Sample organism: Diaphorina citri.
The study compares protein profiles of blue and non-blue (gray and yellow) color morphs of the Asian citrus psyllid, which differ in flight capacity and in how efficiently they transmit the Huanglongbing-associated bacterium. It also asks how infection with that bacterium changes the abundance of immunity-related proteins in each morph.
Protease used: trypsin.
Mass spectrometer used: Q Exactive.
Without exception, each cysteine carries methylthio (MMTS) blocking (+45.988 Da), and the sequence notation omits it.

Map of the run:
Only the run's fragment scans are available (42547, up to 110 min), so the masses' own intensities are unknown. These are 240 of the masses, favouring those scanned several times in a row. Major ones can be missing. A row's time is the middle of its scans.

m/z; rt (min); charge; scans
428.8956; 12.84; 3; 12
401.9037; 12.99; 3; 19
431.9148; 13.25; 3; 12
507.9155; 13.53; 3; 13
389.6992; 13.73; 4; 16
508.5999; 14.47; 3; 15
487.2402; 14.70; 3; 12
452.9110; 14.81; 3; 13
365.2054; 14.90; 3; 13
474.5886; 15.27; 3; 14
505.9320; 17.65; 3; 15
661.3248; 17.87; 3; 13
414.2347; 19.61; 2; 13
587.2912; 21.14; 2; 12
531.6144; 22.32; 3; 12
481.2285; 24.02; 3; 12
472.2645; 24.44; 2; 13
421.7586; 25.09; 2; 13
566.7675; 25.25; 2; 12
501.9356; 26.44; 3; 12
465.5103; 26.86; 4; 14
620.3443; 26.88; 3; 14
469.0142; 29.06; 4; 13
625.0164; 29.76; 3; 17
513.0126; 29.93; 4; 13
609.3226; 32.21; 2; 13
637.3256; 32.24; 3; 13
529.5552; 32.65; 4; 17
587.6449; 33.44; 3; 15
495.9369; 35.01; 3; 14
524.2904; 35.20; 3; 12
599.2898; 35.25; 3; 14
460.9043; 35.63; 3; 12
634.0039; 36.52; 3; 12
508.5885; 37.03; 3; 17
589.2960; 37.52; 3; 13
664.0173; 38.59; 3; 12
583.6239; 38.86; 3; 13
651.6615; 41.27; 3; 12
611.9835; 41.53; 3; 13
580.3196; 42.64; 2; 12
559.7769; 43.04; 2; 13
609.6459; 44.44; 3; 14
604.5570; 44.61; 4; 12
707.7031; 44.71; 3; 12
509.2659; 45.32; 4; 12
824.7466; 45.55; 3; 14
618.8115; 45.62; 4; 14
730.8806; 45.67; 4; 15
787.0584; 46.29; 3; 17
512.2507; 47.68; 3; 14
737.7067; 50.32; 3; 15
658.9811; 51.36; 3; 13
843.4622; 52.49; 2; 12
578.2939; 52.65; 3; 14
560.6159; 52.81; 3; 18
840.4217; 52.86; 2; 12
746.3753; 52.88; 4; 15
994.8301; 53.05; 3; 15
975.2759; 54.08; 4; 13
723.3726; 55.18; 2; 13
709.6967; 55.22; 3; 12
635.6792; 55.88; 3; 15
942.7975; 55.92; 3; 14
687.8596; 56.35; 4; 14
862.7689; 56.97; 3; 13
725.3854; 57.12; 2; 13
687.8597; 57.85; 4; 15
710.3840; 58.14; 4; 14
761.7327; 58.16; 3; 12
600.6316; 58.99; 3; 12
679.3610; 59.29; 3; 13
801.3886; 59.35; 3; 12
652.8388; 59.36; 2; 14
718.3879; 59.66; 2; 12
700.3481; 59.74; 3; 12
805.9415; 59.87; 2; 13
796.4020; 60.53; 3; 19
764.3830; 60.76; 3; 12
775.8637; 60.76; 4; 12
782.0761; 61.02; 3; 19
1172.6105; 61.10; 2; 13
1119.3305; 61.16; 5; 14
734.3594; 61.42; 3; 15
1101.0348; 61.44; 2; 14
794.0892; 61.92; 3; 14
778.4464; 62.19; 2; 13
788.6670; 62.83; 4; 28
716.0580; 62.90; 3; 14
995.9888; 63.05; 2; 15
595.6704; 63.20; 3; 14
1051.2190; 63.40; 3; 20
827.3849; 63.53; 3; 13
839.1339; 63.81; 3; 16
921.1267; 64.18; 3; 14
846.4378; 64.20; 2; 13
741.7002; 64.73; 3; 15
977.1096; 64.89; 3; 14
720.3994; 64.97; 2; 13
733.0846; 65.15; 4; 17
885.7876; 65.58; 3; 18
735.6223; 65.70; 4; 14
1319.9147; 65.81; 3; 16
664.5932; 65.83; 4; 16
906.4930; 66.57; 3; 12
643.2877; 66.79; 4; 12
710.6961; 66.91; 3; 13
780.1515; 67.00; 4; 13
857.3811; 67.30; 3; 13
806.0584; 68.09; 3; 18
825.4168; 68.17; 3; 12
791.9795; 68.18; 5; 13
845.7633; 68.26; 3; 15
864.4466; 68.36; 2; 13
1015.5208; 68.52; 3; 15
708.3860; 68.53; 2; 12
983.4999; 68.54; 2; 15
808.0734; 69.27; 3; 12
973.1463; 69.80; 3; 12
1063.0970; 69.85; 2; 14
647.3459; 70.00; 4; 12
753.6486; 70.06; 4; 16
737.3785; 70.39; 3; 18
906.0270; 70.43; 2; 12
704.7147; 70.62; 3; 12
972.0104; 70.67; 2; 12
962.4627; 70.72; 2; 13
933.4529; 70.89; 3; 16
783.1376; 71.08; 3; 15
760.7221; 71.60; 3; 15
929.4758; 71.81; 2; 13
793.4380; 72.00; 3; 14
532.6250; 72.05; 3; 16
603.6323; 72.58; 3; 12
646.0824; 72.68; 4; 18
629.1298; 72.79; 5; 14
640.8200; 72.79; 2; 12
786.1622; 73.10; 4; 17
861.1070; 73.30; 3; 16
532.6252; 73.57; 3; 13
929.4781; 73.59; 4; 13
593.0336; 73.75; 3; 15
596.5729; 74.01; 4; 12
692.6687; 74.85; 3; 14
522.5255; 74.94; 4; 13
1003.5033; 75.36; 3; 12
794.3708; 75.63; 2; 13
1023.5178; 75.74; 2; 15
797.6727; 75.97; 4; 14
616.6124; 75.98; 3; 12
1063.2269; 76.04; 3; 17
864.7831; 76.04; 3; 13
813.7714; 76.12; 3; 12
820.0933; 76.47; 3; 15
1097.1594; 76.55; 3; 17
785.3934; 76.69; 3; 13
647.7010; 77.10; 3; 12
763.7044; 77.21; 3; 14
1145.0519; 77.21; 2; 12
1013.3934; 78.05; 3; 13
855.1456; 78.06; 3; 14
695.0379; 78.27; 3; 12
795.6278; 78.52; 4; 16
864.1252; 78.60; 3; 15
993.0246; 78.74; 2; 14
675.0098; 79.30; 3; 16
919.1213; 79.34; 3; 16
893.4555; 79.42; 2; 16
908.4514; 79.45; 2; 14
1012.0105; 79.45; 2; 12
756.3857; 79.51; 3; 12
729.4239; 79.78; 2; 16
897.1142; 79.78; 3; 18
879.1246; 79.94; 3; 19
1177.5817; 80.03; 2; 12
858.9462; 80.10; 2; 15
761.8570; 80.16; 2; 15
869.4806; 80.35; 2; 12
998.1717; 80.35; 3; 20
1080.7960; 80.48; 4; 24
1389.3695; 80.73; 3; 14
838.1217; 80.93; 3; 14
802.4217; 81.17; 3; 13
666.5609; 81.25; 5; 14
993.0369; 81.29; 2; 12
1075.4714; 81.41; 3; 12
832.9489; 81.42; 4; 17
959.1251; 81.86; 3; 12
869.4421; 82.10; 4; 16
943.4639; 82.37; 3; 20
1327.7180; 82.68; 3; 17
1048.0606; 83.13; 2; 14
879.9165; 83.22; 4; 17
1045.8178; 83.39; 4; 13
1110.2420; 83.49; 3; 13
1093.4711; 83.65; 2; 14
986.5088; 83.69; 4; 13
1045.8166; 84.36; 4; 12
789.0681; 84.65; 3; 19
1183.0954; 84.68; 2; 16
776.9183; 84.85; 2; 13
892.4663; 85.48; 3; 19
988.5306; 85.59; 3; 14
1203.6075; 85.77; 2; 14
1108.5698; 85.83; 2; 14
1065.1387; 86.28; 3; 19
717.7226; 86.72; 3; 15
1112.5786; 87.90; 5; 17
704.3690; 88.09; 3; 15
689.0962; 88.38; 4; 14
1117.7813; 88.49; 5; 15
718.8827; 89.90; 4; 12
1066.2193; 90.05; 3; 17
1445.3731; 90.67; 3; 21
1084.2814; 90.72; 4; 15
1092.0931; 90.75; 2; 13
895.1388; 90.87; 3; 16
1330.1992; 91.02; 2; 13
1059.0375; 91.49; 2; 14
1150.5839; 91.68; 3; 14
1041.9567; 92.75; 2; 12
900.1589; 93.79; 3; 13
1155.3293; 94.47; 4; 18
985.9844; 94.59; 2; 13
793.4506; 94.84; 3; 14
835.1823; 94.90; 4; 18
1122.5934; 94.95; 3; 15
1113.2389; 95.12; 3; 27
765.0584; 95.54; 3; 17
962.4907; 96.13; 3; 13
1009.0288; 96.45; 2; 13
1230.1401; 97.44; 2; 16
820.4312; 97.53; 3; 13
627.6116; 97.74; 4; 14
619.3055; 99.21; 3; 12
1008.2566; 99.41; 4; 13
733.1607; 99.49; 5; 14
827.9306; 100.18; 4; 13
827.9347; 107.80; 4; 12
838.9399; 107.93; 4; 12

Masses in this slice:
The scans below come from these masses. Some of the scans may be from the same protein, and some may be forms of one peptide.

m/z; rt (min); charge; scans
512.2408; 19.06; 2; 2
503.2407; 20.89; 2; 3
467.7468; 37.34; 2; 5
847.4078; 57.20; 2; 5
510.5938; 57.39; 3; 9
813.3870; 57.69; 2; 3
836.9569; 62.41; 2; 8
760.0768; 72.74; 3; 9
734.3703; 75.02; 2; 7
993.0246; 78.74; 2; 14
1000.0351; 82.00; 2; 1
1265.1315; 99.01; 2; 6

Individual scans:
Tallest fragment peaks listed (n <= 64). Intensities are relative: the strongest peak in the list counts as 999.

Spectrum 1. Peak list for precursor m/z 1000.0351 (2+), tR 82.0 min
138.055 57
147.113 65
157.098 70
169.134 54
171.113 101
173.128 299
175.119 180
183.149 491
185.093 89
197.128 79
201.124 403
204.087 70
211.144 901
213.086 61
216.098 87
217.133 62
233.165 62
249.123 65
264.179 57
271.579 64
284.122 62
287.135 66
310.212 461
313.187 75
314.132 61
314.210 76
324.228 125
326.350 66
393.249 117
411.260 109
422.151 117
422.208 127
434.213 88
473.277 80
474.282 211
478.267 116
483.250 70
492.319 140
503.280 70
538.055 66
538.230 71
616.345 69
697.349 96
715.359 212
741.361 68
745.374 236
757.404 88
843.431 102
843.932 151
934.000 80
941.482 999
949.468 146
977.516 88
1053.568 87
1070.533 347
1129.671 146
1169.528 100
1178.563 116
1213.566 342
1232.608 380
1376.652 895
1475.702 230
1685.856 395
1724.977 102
Assignment: SIIPLVYE[Methyl]EPSPADWLR - 90%
Fragment ions: PS-CO internal at 157.098, a2 at 173.128, y1 at 175.119, IP-CO internal at 183.149, PS internal at 185.093, b2 at 201.124, IP internal at 211.144, PAD internal at 284.122, PLV internal at 310.212, b3 at 314.210, IIP internal at 324.228, b4-H2O at 393.249, b4 at 411.260, PLVY internal at 473.277, y3 at 474.282, PLVYE[Methyl]E internal at 745.374, y6 at 757.404, y14^2 at 843.431, y14^2 isotope at 843.932, y8 at 941.482, y9 at 1070.533, y10 at 1213.566, y11 at 1376.652, y12 at 1475.702, y14 at 1685.856

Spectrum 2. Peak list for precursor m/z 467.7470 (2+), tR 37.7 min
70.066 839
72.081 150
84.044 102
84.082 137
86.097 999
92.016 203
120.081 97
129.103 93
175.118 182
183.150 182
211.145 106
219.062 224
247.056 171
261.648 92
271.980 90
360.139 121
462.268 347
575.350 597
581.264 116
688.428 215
Assignment: CPIISVTR - 99%
Fragment ions: imm P at 70.066, imm V at 72.081, imm L/I at 86.097, y1 at 175.118, PI-CO internal at 183.150, PI internal at 211.145, a2 at 219.062, b2 at 247.056, b3 at 360.139, y4 at 462.268, y5 at 575.350, y6 at 688.428

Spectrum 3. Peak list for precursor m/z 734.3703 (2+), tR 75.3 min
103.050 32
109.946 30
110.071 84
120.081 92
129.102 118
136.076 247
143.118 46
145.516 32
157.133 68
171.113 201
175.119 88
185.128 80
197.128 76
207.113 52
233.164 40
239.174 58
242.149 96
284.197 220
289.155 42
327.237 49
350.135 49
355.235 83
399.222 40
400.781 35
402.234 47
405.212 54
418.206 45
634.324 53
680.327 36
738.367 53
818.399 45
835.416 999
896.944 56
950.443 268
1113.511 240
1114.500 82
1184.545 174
Assignment: LGLAYDPLSTICR - 99%
Fragment ions: imm Y at 136.076, a2 at 143.118, LA-CO internal at 157.133, b2 at 171.113, y1 at 175.119, LA internal at 185.128, GLA internal at 242.149, b3 at 284.197, a4 at 327.237, AYD internal at 350.135, b4 at 355.235, PLST internal at 399.222, GLAY internal at 405.212, y6 at 738.367, y7 at 835.416, y8 at 950.443, y9 at 1113.511, y10 at 1184.545

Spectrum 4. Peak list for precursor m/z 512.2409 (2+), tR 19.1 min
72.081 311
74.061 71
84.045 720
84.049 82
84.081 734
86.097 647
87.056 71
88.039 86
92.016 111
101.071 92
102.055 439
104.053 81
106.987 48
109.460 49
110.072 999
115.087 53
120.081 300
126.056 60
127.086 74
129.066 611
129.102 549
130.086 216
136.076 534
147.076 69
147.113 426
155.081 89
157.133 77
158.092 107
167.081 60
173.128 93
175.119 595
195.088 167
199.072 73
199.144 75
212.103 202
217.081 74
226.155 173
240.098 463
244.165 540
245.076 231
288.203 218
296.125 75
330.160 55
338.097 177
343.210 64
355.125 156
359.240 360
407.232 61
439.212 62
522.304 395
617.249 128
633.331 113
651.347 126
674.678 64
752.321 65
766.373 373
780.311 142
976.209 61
Assignment: unassigned

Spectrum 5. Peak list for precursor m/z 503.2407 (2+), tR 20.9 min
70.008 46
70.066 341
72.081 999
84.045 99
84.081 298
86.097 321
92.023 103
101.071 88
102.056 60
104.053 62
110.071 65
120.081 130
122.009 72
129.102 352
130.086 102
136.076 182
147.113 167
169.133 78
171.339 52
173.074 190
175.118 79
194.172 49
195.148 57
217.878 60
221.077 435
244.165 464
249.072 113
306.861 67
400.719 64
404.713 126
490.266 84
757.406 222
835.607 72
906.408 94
Assignment: VCTESPVPK - 95%
Fragment ions: imm P at 70.066, imm V at 72.081, imm E-H2O at 84.045, imm K-NH3 at 84.081, imm E at 102.056, y1-H2O at 129.102, y1-NH3 at 130.086, y1 at 147.113, a2 at 221.077, y2 at 244.165, b2 at 249.072, y7 at 757.406, y8 at 906.408

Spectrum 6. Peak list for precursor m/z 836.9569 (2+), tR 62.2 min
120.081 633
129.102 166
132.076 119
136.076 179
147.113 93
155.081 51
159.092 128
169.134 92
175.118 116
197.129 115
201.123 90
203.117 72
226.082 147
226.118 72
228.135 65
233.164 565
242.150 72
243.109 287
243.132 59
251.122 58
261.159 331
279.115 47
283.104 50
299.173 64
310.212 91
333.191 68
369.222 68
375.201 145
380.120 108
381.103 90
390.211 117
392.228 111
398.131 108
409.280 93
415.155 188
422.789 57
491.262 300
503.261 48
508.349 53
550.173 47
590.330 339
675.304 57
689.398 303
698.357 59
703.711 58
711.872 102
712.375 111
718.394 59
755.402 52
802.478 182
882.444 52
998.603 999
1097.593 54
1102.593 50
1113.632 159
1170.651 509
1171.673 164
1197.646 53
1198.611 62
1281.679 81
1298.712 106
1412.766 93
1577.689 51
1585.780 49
Assignment: FLNQGDPVIVVTGWK - 99%
Fragment ions: imm F at 120.081, y1-H2O at 129.102, y1 at 147.113, imm W at 159.092, PV-CO internal at 169.134, PV internal at 197.129, VT internal at 201.123, LN internal at 228.135, a2 at 233.164, NQ internal at 243.109, b2 at 261.159, PVI internal at 310.212, y2 at 333.191, b3 at 375.201, y3 at 390.211, PVIV internal at 409.280, NQGD internal at 415.155, y4 at 491.262, b4 at 503.261, PVIVV internal at 508.349, y5 at 590.330, b6 at 675.304, y6 at 689.398, y7 at 802.478, y9 at 998.603, y10 at 1113.632, y11 at 1170.651, y12-NH3 at 1281.679, y12 at 1298.712, y13 at 1412.766

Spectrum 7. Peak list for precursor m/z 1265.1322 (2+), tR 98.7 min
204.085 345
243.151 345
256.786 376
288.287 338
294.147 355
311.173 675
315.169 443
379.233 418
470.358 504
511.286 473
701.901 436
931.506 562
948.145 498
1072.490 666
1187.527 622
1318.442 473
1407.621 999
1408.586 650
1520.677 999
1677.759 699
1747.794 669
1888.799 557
Assignment: unassigned

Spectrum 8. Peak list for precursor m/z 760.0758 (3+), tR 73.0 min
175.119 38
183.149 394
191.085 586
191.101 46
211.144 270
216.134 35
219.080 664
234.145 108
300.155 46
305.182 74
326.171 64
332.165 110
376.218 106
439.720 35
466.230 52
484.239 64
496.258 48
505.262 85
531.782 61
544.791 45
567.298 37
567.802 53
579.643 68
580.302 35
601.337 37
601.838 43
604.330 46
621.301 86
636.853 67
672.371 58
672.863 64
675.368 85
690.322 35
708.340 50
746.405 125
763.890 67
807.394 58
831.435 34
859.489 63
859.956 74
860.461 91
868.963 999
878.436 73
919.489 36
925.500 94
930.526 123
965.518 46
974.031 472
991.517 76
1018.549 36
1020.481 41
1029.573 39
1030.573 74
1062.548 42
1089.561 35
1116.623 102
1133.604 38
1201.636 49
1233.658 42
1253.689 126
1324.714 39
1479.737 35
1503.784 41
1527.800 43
Assignment: SMLPLPIDSAHSVAIAAVEAASK - 99%
Fragment ions: LP-CO internal at 183.149, a2 at 191.085, LP internal at 211.144, y2-H2O at 216.134, b2 at 219.080, y2 at 234.145, AVE internal at 300.155, y3 at 305.182, PID internal at 326.171, b3 at 332.165, y4 at 376.218, PIDSA internal at 484.239, y5 at 505.262, y6 at 604.330, PIDSAH internal at 621.301, y7 at 675.368, y8 at 746.405, y16^2 at 763.890, y9 at 859.489, y18-H2O^2 at 859.956, y18-H2O^2 isotope at 860.461, y18^2 at 868.963, y19^2 at 925.500, y10 at 930.526, y20-NH3^2 at 965.518, y20^2 at 974.031, y21^2 at 1030.573, y12 at 1116.623, y13 at 1253.689, y14 at 1324.714

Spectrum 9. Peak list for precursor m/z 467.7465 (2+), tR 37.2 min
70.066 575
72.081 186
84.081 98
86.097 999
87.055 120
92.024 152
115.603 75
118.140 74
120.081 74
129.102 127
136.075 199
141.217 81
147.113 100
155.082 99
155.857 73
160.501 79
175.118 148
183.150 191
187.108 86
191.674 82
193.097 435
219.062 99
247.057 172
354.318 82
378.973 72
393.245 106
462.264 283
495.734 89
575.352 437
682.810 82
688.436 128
Same precursor as scan 2. The peaks in common include that scan's b2, y1, y4, y5 and y6.
Assignment: CPIISVTR - 99%
Fragment ions: imm P at 70.066, imm V at 72.081, imm L/I at 86.097, y1 at 175.118, SV internal at 187.108, a2 at 219.062, b2 at 247.057, y7^2 at 393.245, y4 at 462.264, y5 at 575.352, y6 at 688.436

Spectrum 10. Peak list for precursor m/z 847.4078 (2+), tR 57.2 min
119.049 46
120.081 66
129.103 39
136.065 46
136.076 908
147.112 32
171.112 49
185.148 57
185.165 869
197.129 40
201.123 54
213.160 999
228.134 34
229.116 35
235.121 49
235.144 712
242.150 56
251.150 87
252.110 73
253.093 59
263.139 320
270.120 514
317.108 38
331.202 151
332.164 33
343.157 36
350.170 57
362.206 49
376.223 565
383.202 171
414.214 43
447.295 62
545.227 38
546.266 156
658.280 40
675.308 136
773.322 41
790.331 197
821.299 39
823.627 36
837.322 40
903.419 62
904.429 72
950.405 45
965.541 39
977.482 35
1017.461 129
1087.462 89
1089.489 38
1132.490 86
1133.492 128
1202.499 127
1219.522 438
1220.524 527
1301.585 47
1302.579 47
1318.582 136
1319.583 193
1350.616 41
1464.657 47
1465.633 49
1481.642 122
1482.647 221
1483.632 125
Assignment: IVYVSDNLDEYLHN - 99%
Fragment ions: imm Y at 136.076, a2 at 185.165, LD-CO internal at 201.123, b2 at 213.160, NL internal at 228.134, LD internal at 229.116, VY-CO internal at 235.144, LH internal at 251.150, y2-H2O at 252.110, y2-NH3 at 253.093, VY internal at 263.139, y2 at 270.120, SDN internal at 317.108, YVS internal at 350.170, VYV internal at 362.206, b3 at 376.223, y3 at 383.202, YLH internal at 414.214, y4 at 546.266, y5-NH3 at 658.280, y5 at 675.308, y6 at 790.331, y7 at 903.419, y8 at 1017.461, y9 at 1132.490, y10-NH3 at 1202.499, y10 at 1219.522, y10 isotope at 1220.524, y11 at 1318.582, y11 isotope at 1319.583, y12 at 1481.642

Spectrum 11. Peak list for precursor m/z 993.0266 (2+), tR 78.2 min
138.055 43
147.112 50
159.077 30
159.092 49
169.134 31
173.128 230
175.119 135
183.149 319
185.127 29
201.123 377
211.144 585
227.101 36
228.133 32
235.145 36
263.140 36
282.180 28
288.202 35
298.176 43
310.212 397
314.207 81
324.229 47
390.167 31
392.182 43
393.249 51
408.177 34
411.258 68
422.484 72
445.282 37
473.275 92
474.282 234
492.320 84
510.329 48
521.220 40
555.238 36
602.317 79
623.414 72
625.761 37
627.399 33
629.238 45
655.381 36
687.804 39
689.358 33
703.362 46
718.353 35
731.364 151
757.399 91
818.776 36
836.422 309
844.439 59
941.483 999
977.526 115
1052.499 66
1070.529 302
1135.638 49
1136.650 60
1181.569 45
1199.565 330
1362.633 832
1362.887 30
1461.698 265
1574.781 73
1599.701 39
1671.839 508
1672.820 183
Against scan 1, this peptide measures about 14.02 Da lighter. Recurring here: scan 1's b2, b3, b4, y1, y3, y6, y8 and y9. Shifted by that mass, divided by the ion's charge: that scan's y10 to 1199.565, y11 to 1362.633, y12 to 1461.698, y14 to 1671.839, y14^2 to 836.422.
Assignment: SIIPLVYEEPSPADWLR - 99%
Fragment ions: imm W at 159.092, a2 at 173.128, y1 at 175.119, IP-CO internal at 183.149, b2 at 201.123, IP internal at 211.144, EP internal at 227.101, VY-CO internal at 235.145, VY internal at 263.140, y2 at 288.202, PLV internal at 310.212, b3 at 314.207, IIP internal at 324.229, VYE internal at 392.182, b4-H2O at 393.249, b4 at 411.258, PLVY internal at 473.275, y3 at 474.282, PLVYE internal at 602.317, b6 at 623.414, PLVYEE internal at 731.364, y6 at 757.399, y14^2 at 836.422, y7 at 844.439, y8 at 941.483, y9 at 1070.529, y10-H2O at 1181.569, y10 at 1199.565, y11 at 1362.633, y12 at 1461.698, y13 at 1574.781, y14 at 1671.839

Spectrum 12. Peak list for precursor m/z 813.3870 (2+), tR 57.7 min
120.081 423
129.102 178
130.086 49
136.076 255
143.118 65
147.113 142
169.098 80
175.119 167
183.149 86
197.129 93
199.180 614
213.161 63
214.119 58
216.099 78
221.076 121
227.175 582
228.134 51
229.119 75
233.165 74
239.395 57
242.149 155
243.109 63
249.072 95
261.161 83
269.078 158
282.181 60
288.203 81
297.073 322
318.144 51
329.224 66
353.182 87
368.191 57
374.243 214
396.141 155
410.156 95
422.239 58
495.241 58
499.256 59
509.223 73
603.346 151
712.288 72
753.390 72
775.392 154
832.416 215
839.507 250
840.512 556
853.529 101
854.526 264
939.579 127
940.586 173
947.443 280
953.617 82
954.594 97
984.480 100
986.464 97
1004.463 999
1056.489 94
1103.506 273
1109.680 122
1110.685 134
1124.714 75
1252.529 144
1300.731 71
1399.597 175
Assignment: LIFCVGN[Deamidated]GGDTNLQK - 99%
Fragment ions: imm F at 120.081, y1-H2O at 129.102, y1-NH3 at 130.086, y1 at 147.113, a2 at 199.180, TN internal at 216.099, CV-CO internal at 221.076, b2 at 227.175, NL internal at 228.134, IF-CO internal at 233.165, LQ internal at 242.149, CV internal at 249.072, IF internal at 261.161, FC-CO internal at 269.078, FC internal at 297.073, b3 at 374.243, FCV internal at 396.141, IFC internal at 410.156, IFCV internal at 509.223, y5 at 603.346, y7 at 775.392, y8 at 832.416, y9 at 947.443, y10 at 1004.463, y12 at 1252.529, y13 at 1399.597

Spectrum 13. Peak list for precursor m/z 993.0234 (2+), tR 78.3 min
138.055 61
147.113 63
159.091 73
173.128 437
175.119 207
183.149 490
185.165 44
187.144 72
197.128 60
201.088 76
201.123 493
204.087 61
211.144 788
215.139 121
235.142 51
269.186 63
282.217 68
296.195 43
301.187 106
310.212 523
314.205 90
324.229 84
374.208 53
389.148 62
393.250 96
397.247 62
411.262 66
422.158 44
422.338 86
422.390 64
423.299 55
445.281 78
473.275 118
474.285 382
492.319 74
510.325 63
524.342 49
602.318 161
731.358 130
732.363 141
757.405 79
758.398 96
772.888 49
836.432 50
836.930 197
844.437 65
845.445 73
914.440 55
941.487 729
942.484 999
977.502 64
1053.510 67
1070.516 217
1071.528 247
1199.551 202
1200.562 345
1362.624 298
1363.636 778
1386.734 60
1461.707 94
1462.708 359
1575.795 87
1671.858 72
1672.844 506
Same precursor as scan 11 and at about the same time. Shared peaks include scan 11's y7, y8, y9, y10, y11, y12, y14 and y14^2.
Assignment: SIIPLVYEEPSPADWLR - 99%
Fragment ions: imm W at 159.091, a2 at 173.128, y1 at 175.119, b2 at 201.123, b3-H2O at 296.195, PLV internal at 310.212, b3 at 314.205, IIP internal at 324.229, b4-H2O at 393.250, b4 at 411.262, YEE internal at 422.158, IPLV internal at 423.299, PLVY internal at 473.275, y3 at 474.285, b5 at 524.342, PLVYE internal at 602.318, y12^2 at 731.358, y6 at 757.405, y14^2 at 836.432, y7 at 844.437, y8 at 941.487, y9-NH3 at 1053.510, y9 at 1070.516, y9 isotope at 1071.528, y10 at 1199.551, y11 at 1362.624, y12 at 1461.707, y14 at 1671.858

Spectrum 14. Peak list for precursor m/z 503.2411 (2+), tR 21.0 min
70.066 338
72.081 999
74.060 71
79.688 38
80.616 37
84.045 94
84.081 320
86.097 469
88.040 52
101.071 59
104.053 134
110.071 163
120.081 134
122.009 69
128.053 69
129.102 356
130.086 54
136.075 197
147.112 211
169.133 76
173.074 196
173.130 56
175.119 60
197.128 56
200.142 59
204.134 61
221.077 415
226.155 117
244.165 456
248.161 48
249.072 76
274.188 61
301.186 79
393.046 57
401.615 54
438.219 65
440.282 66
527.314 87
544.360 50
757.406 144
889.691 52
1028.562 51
The same precursor as scan 5 and at about the same time. Recurring here: scan 5's b2, y1, y2 and y7.
Assignment: VCTESPVPK - 99%
Fragment ions: imm P at 70.066, imm V at 72.081, imm T at 74.060, imm E-H2O at 84.045, imm K-NH3 at 84.081, y1-H2O at 129.102, y1-NH3 at 130.086, y1 at 147.112, PV-CO internal at 169.133, PV internal at 197.128, a2 at 221.077, y2-H2O at 226.155, y2 at 244.165, b2 at 249.072, y4 at 440.282, y5 at 527.314, y7 at 757.406

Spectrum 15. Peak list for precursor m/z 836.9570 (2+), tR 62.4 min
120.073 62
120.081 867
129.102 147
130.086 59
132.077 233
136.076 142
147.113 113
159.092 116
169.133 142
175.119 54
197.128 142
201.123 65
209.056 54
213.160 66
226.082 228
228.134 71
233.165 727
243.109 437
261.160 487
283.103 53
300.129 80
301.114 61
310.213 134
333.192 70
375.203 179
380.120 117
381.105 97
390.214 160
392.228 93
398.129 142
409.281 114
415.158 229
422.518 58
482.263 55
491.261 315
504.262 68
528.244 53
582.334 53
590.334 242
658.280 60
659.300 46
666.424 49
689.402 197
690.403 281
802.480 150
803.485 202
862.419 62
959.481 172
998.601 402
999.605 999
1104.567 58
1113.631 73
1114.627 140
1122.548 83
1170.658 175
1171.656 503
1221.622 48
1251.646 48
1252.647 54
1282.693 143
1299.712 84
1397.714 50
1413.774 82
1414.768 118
Same precursor as scan 6 and at about the same time. Recurring here: scan 6's y3, y4, y5, y6, y7, y9, y10 and y11.
Assignment: FLNQGDPVIVVTGWK - 99%
Fragment ions: imm F at 120.081, y1-H2O at 129.102, y1-NH3 at 130.086, y1 at 147.113, imm W at 159.092, PV-CO internal at 169.133, PV internal at 197.128, VT internal at 201.123, VI internal at 213.160, LN internal at 228.134, a2 at 233.165, NQ internal at 243.109, b2 at 261.160, NQG internal at 300.129, QGD internal at 301.114, PVI internal at 310.213, y2 at 333.192, b3 at 375.203, y3 at 390.214, PVIV internal at 409.281, NQGD internal at 415.158, y4 at 491.261, y5 at 590.334, b6-NH3 at 658.280, y6 at 689.402, y7 at 802.480, y9 at 998.601, y10 at 1113.631, y11 at 1170.658

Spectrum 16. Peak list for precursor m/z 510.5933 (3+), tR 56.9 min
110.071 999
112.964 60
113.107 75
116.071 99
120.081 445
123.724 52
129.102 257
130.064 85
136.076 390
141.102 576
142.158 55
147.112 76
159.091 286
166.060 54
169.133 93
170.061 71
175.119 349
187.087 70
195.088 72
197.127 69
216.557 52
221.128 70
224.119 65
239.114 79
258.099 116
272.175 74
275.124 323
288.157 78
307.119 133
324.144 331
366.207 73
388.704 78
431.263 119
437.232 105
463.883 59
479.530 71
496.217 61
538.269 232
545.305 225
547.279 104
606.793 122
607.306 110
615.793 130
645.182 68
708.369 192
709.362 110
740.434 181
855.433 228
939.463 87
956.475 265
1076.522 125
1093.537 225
Assignment: none found

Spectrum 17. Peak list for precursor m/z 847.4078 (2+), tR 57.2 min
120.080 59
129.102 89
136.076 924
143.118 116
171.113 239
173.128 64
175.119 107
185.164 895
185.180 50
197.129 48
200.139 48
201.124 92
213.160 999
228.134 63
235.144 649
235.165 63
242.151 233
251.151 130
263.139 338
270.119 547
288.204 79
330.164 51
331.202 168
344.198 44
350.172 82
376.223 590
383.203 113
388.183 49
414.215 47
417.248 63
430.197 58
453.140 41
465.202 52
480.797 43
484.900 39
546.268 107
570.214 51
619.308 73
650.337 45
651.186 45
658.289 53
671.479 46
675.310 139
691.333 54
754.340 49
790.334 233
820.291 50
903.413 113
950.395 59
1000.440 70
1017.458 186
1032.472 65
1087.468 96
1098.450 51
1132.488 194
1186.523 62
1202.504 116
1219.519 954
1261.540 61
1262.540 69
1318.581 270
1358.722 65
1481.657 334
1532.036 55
The same precursor as scan 10 and at about the same time. Recurring here: scan 10's y5, y6, y7, y8, y9, y10, y11 and y12.
Assignment: IVYVSDNLDEYLHN - 99%
Fragment ions: imm Y at 136.076, a2 at 185.164, NL-CO internal at 200.139, b2 at 213.160, NL internal at 228.134, VY-CO internal at 235.144, LH internal at 251.151, VY internal at 263.139, y2 at 270.119, YVS internal at 350.172, b3 at 376.223, y3 at 383.203, YLH internal at 414.215, y4 at 546.268, y5-NH3 at 658.289, y5 at 675.310, y6 at 790.334, y7 at 903.413, y8-NH3 at 1000.440, y8 at 1017.458, y9 at 1132.488, y10-NH3 at 1202.504, y10 at 1219.519, y11 at 1318.581, y12 at 1481.657
Probably co-isolated: VAAVCQASQQMIDDGHFASDEIR (3+, m/z 846.38): b2 at 171.113, y1 at 175.119, b3 at 242.151, y2 at 288.204, y3 at 417.248, y5 at 619.308, y11 at 1261.540

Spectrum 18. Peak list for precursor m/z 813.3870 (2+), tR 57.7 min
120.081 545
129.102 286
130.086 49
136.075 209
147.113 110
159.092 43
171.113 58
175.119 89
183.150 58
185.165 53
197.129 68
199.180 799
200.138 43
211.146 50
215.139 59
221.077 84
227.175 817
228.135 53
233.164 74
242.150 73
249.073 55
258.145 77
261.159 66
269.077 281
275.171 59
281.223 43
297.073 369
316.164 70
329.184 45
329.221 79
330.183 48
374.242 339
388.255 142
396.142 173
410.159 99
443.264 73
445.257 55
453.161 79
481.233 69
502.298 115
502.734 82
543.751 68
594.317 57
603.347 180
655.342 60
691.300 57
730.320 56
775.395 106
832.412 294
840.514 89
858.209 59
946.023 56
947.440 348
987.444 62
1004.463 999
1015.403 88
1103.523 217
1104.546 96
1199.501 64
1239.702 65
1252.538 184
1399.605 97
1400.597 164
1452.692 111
The same precursor as scan 12 and at about the same time. The peaks in common include scan 12's y1, y5, y7, y8, y9, y10, y12 and y13.
Assignment: LIFCVGN[Deamidated]GGDTNLQK - 99%
Fragment ions: imm F at 120.081, y1-H2O at 129.102, y1-NH3 at 130.086, y1 at 147.113, a2 at 199.180, NL-CO internal at 200.138, CV-CO internal at 221.077, b2 at 227.175, NL internal at 228.135, IF-CO internal at 233.164, LQ internal at 242.150, CV internal at 249.073, y2-NH3 at 258.145, IF internal at 261.159, FC-CO internal at 269.077, y2 at 275.171, FC internal at 297.073, TNL internal at 329.184, b3 at 374.242, y3 at 388.255, FCV internal at 396.142, IFC internal at 410.159, FCVG internal at 453.161, y4 at 502.298, y10^2 at 502.734, y11-NH3^2 at 543.751, y5 at 603.347, y13-H2O^2 at 691.300, y7 at 775.395, y8 at 832.412, y9 at 947.440, y10-NH3 at 987.444, y10 at 1004.463, y11 at 1103.523, y12 at 1252.538, y13 at 1399.605, y13 isotope at 1400.597

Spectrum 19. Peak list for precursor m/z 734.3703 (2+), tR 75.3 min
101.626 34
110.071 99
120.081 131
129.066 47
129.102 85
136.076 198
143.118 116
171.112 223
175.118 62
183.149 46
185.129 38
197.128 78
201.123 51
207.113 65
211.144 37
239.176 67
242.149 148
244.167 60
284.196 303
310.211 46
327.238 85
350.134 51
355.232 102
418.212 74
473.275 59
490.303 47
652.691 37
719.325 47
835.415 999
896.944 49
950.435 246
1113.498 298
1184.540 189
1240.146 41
The same precursor as scan 3 and at about the same time. The peaks in common include that scan's b2, b3, b4, y1, y7, y8, y9 and y10.
Assignment: LGLAYDPLSTICR - 99%
Fragment ions: imm Y at 136.076, a2 at 143.118, b2 at 171.112, y1 at 175.118, PL-CO internal at 183.149, LA internal at 185.129, LS internal at 201.123, PL internal at 211.144, GLA internal at 242.149, b3 at 284.196, a4 at 327.238, AYD internal at 350.134, b4 at 355.232, y7^2 at 418.212, y7 at 835.415, y8 at 950.435, y9 at 1113.498, y10 at 1184.540

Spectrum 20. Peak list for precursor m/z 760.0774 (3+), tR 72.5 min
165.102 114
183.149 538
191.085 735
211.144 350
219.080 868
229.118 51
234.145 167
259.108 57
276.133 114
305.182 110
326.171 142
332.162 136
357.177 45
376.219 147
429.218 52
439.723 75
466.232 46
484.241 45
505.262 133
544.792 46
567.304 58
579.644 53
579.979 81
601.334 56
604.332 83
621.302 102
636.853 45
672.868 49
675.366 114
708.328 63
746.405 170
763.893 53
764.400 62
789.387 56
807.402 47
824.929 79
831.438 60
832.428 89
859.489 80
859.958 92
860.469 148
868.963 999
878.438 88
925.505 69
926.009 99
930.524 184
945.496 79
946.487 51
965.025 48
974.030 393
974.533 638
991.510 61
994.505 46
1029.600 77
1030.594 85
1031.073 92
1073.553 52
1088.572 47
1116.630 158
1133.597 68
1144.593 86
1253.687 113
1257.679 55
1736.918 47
The same precursor as scan 8. Shared peaks include that scan's y9, y10, y12, y13, y16^2, y18^2, y19^2 and y20^2.
Assignment: SMLPLPIDSAHSVAIAAVEAASK - 99%
Fragment ions: LP-CO internal at 183.149, a2 at 191.085, LP internal at 211.144, b2 at 219.080, ID internal at 229.118, y2 at 234.145, y3 at 305.182, PID internal at 326.171, b3 at 332.162, y4 at 376.219, b4 at 429.218, PIDSA internal at 484.241, y5 at 505.262, y6 at 604.332, PIDSAH internal at 621.302, y7 at 675.366, y8 at 746.405, y16^2 at 763.893, y16^2 isotope at 764.400, y9 at 859.489, y18-H2O^2 at 859.958, y18^2 at 868.963, y19^2 at 925.505, y19^2 isotope at 926.009, y10 at 930.524, y20-H2O^2 at 965.025, y20^2 at 974.030, y20^2 isotope at 974.533, y11 at 1029.600, y12 at 1116.630, b11-H2O at 1144.593, y13 at 1253.687, y18 at 1736.918

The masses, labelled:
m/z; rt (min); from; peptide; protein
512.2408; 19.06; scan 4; unlabelled; -
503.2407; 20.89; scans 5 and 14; VCTESPVPK; Uncharacterized protein LOC103515273 isoform X1 (A0A1S3DCW9)
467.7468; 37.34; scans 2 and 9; CPIISVTR; pyruvate kinase (A0A3Q0JE86)
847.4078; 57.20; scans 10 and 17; IVYVSDNLDEYLHN; pyruvate kinase (A0A3Q0JE86)
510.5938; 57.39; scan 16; unlabelled; -
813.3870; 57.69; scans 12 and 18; LIFCVGN[Deamidated]GGDTNLQK; Uncharacterized protein LOC103515273 isoform X1 (A0A1S3DCW9)
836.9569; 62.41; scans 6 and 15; FLNQGDPVIVVTGWK; pyruvate kinase (A0A3Q0JE86)
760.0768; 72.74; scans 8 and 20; SMLPLPIDSAHSVAIAAVEAASK; pyruvate kinase (A0A3Q0JE86)
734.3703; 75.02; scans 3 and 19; LGLAYDPLSTICR; Uncharacterized protein LOC103515273 isoform X1 (A0A1S3DCW9)
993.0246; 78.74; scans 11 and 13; SIIPLVYEEPSPADWLR; pyruvate kinase (A0A3Q0JE86)
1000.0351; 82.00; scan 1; SIIPLVYE[Methyl]EPSPADWLR; pyruvate kinase (A0A3Q0JE86)
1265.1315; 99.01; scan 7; unlabelled; -

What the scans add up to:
- Scans 1, 2, 6, 8, 9, 10, 11, 13, 15, 17 and 20: 5 peptides of pyruvate kinase (LOC103517401, A0A3Q0JE86). These scans cover residues 222-244, 270-277, 290-306, 324-338 and 349-362 of its 362 residues.
- Scans 3, 5, 12, 14, 18 and 19: 3 peptides of Uncharacterized protein LOC103515273 isoform X1 (LOC103515273, A0A1S3DCW9). These scans cover residues 39-53, 126-138 and 145-153 of its 264 residues.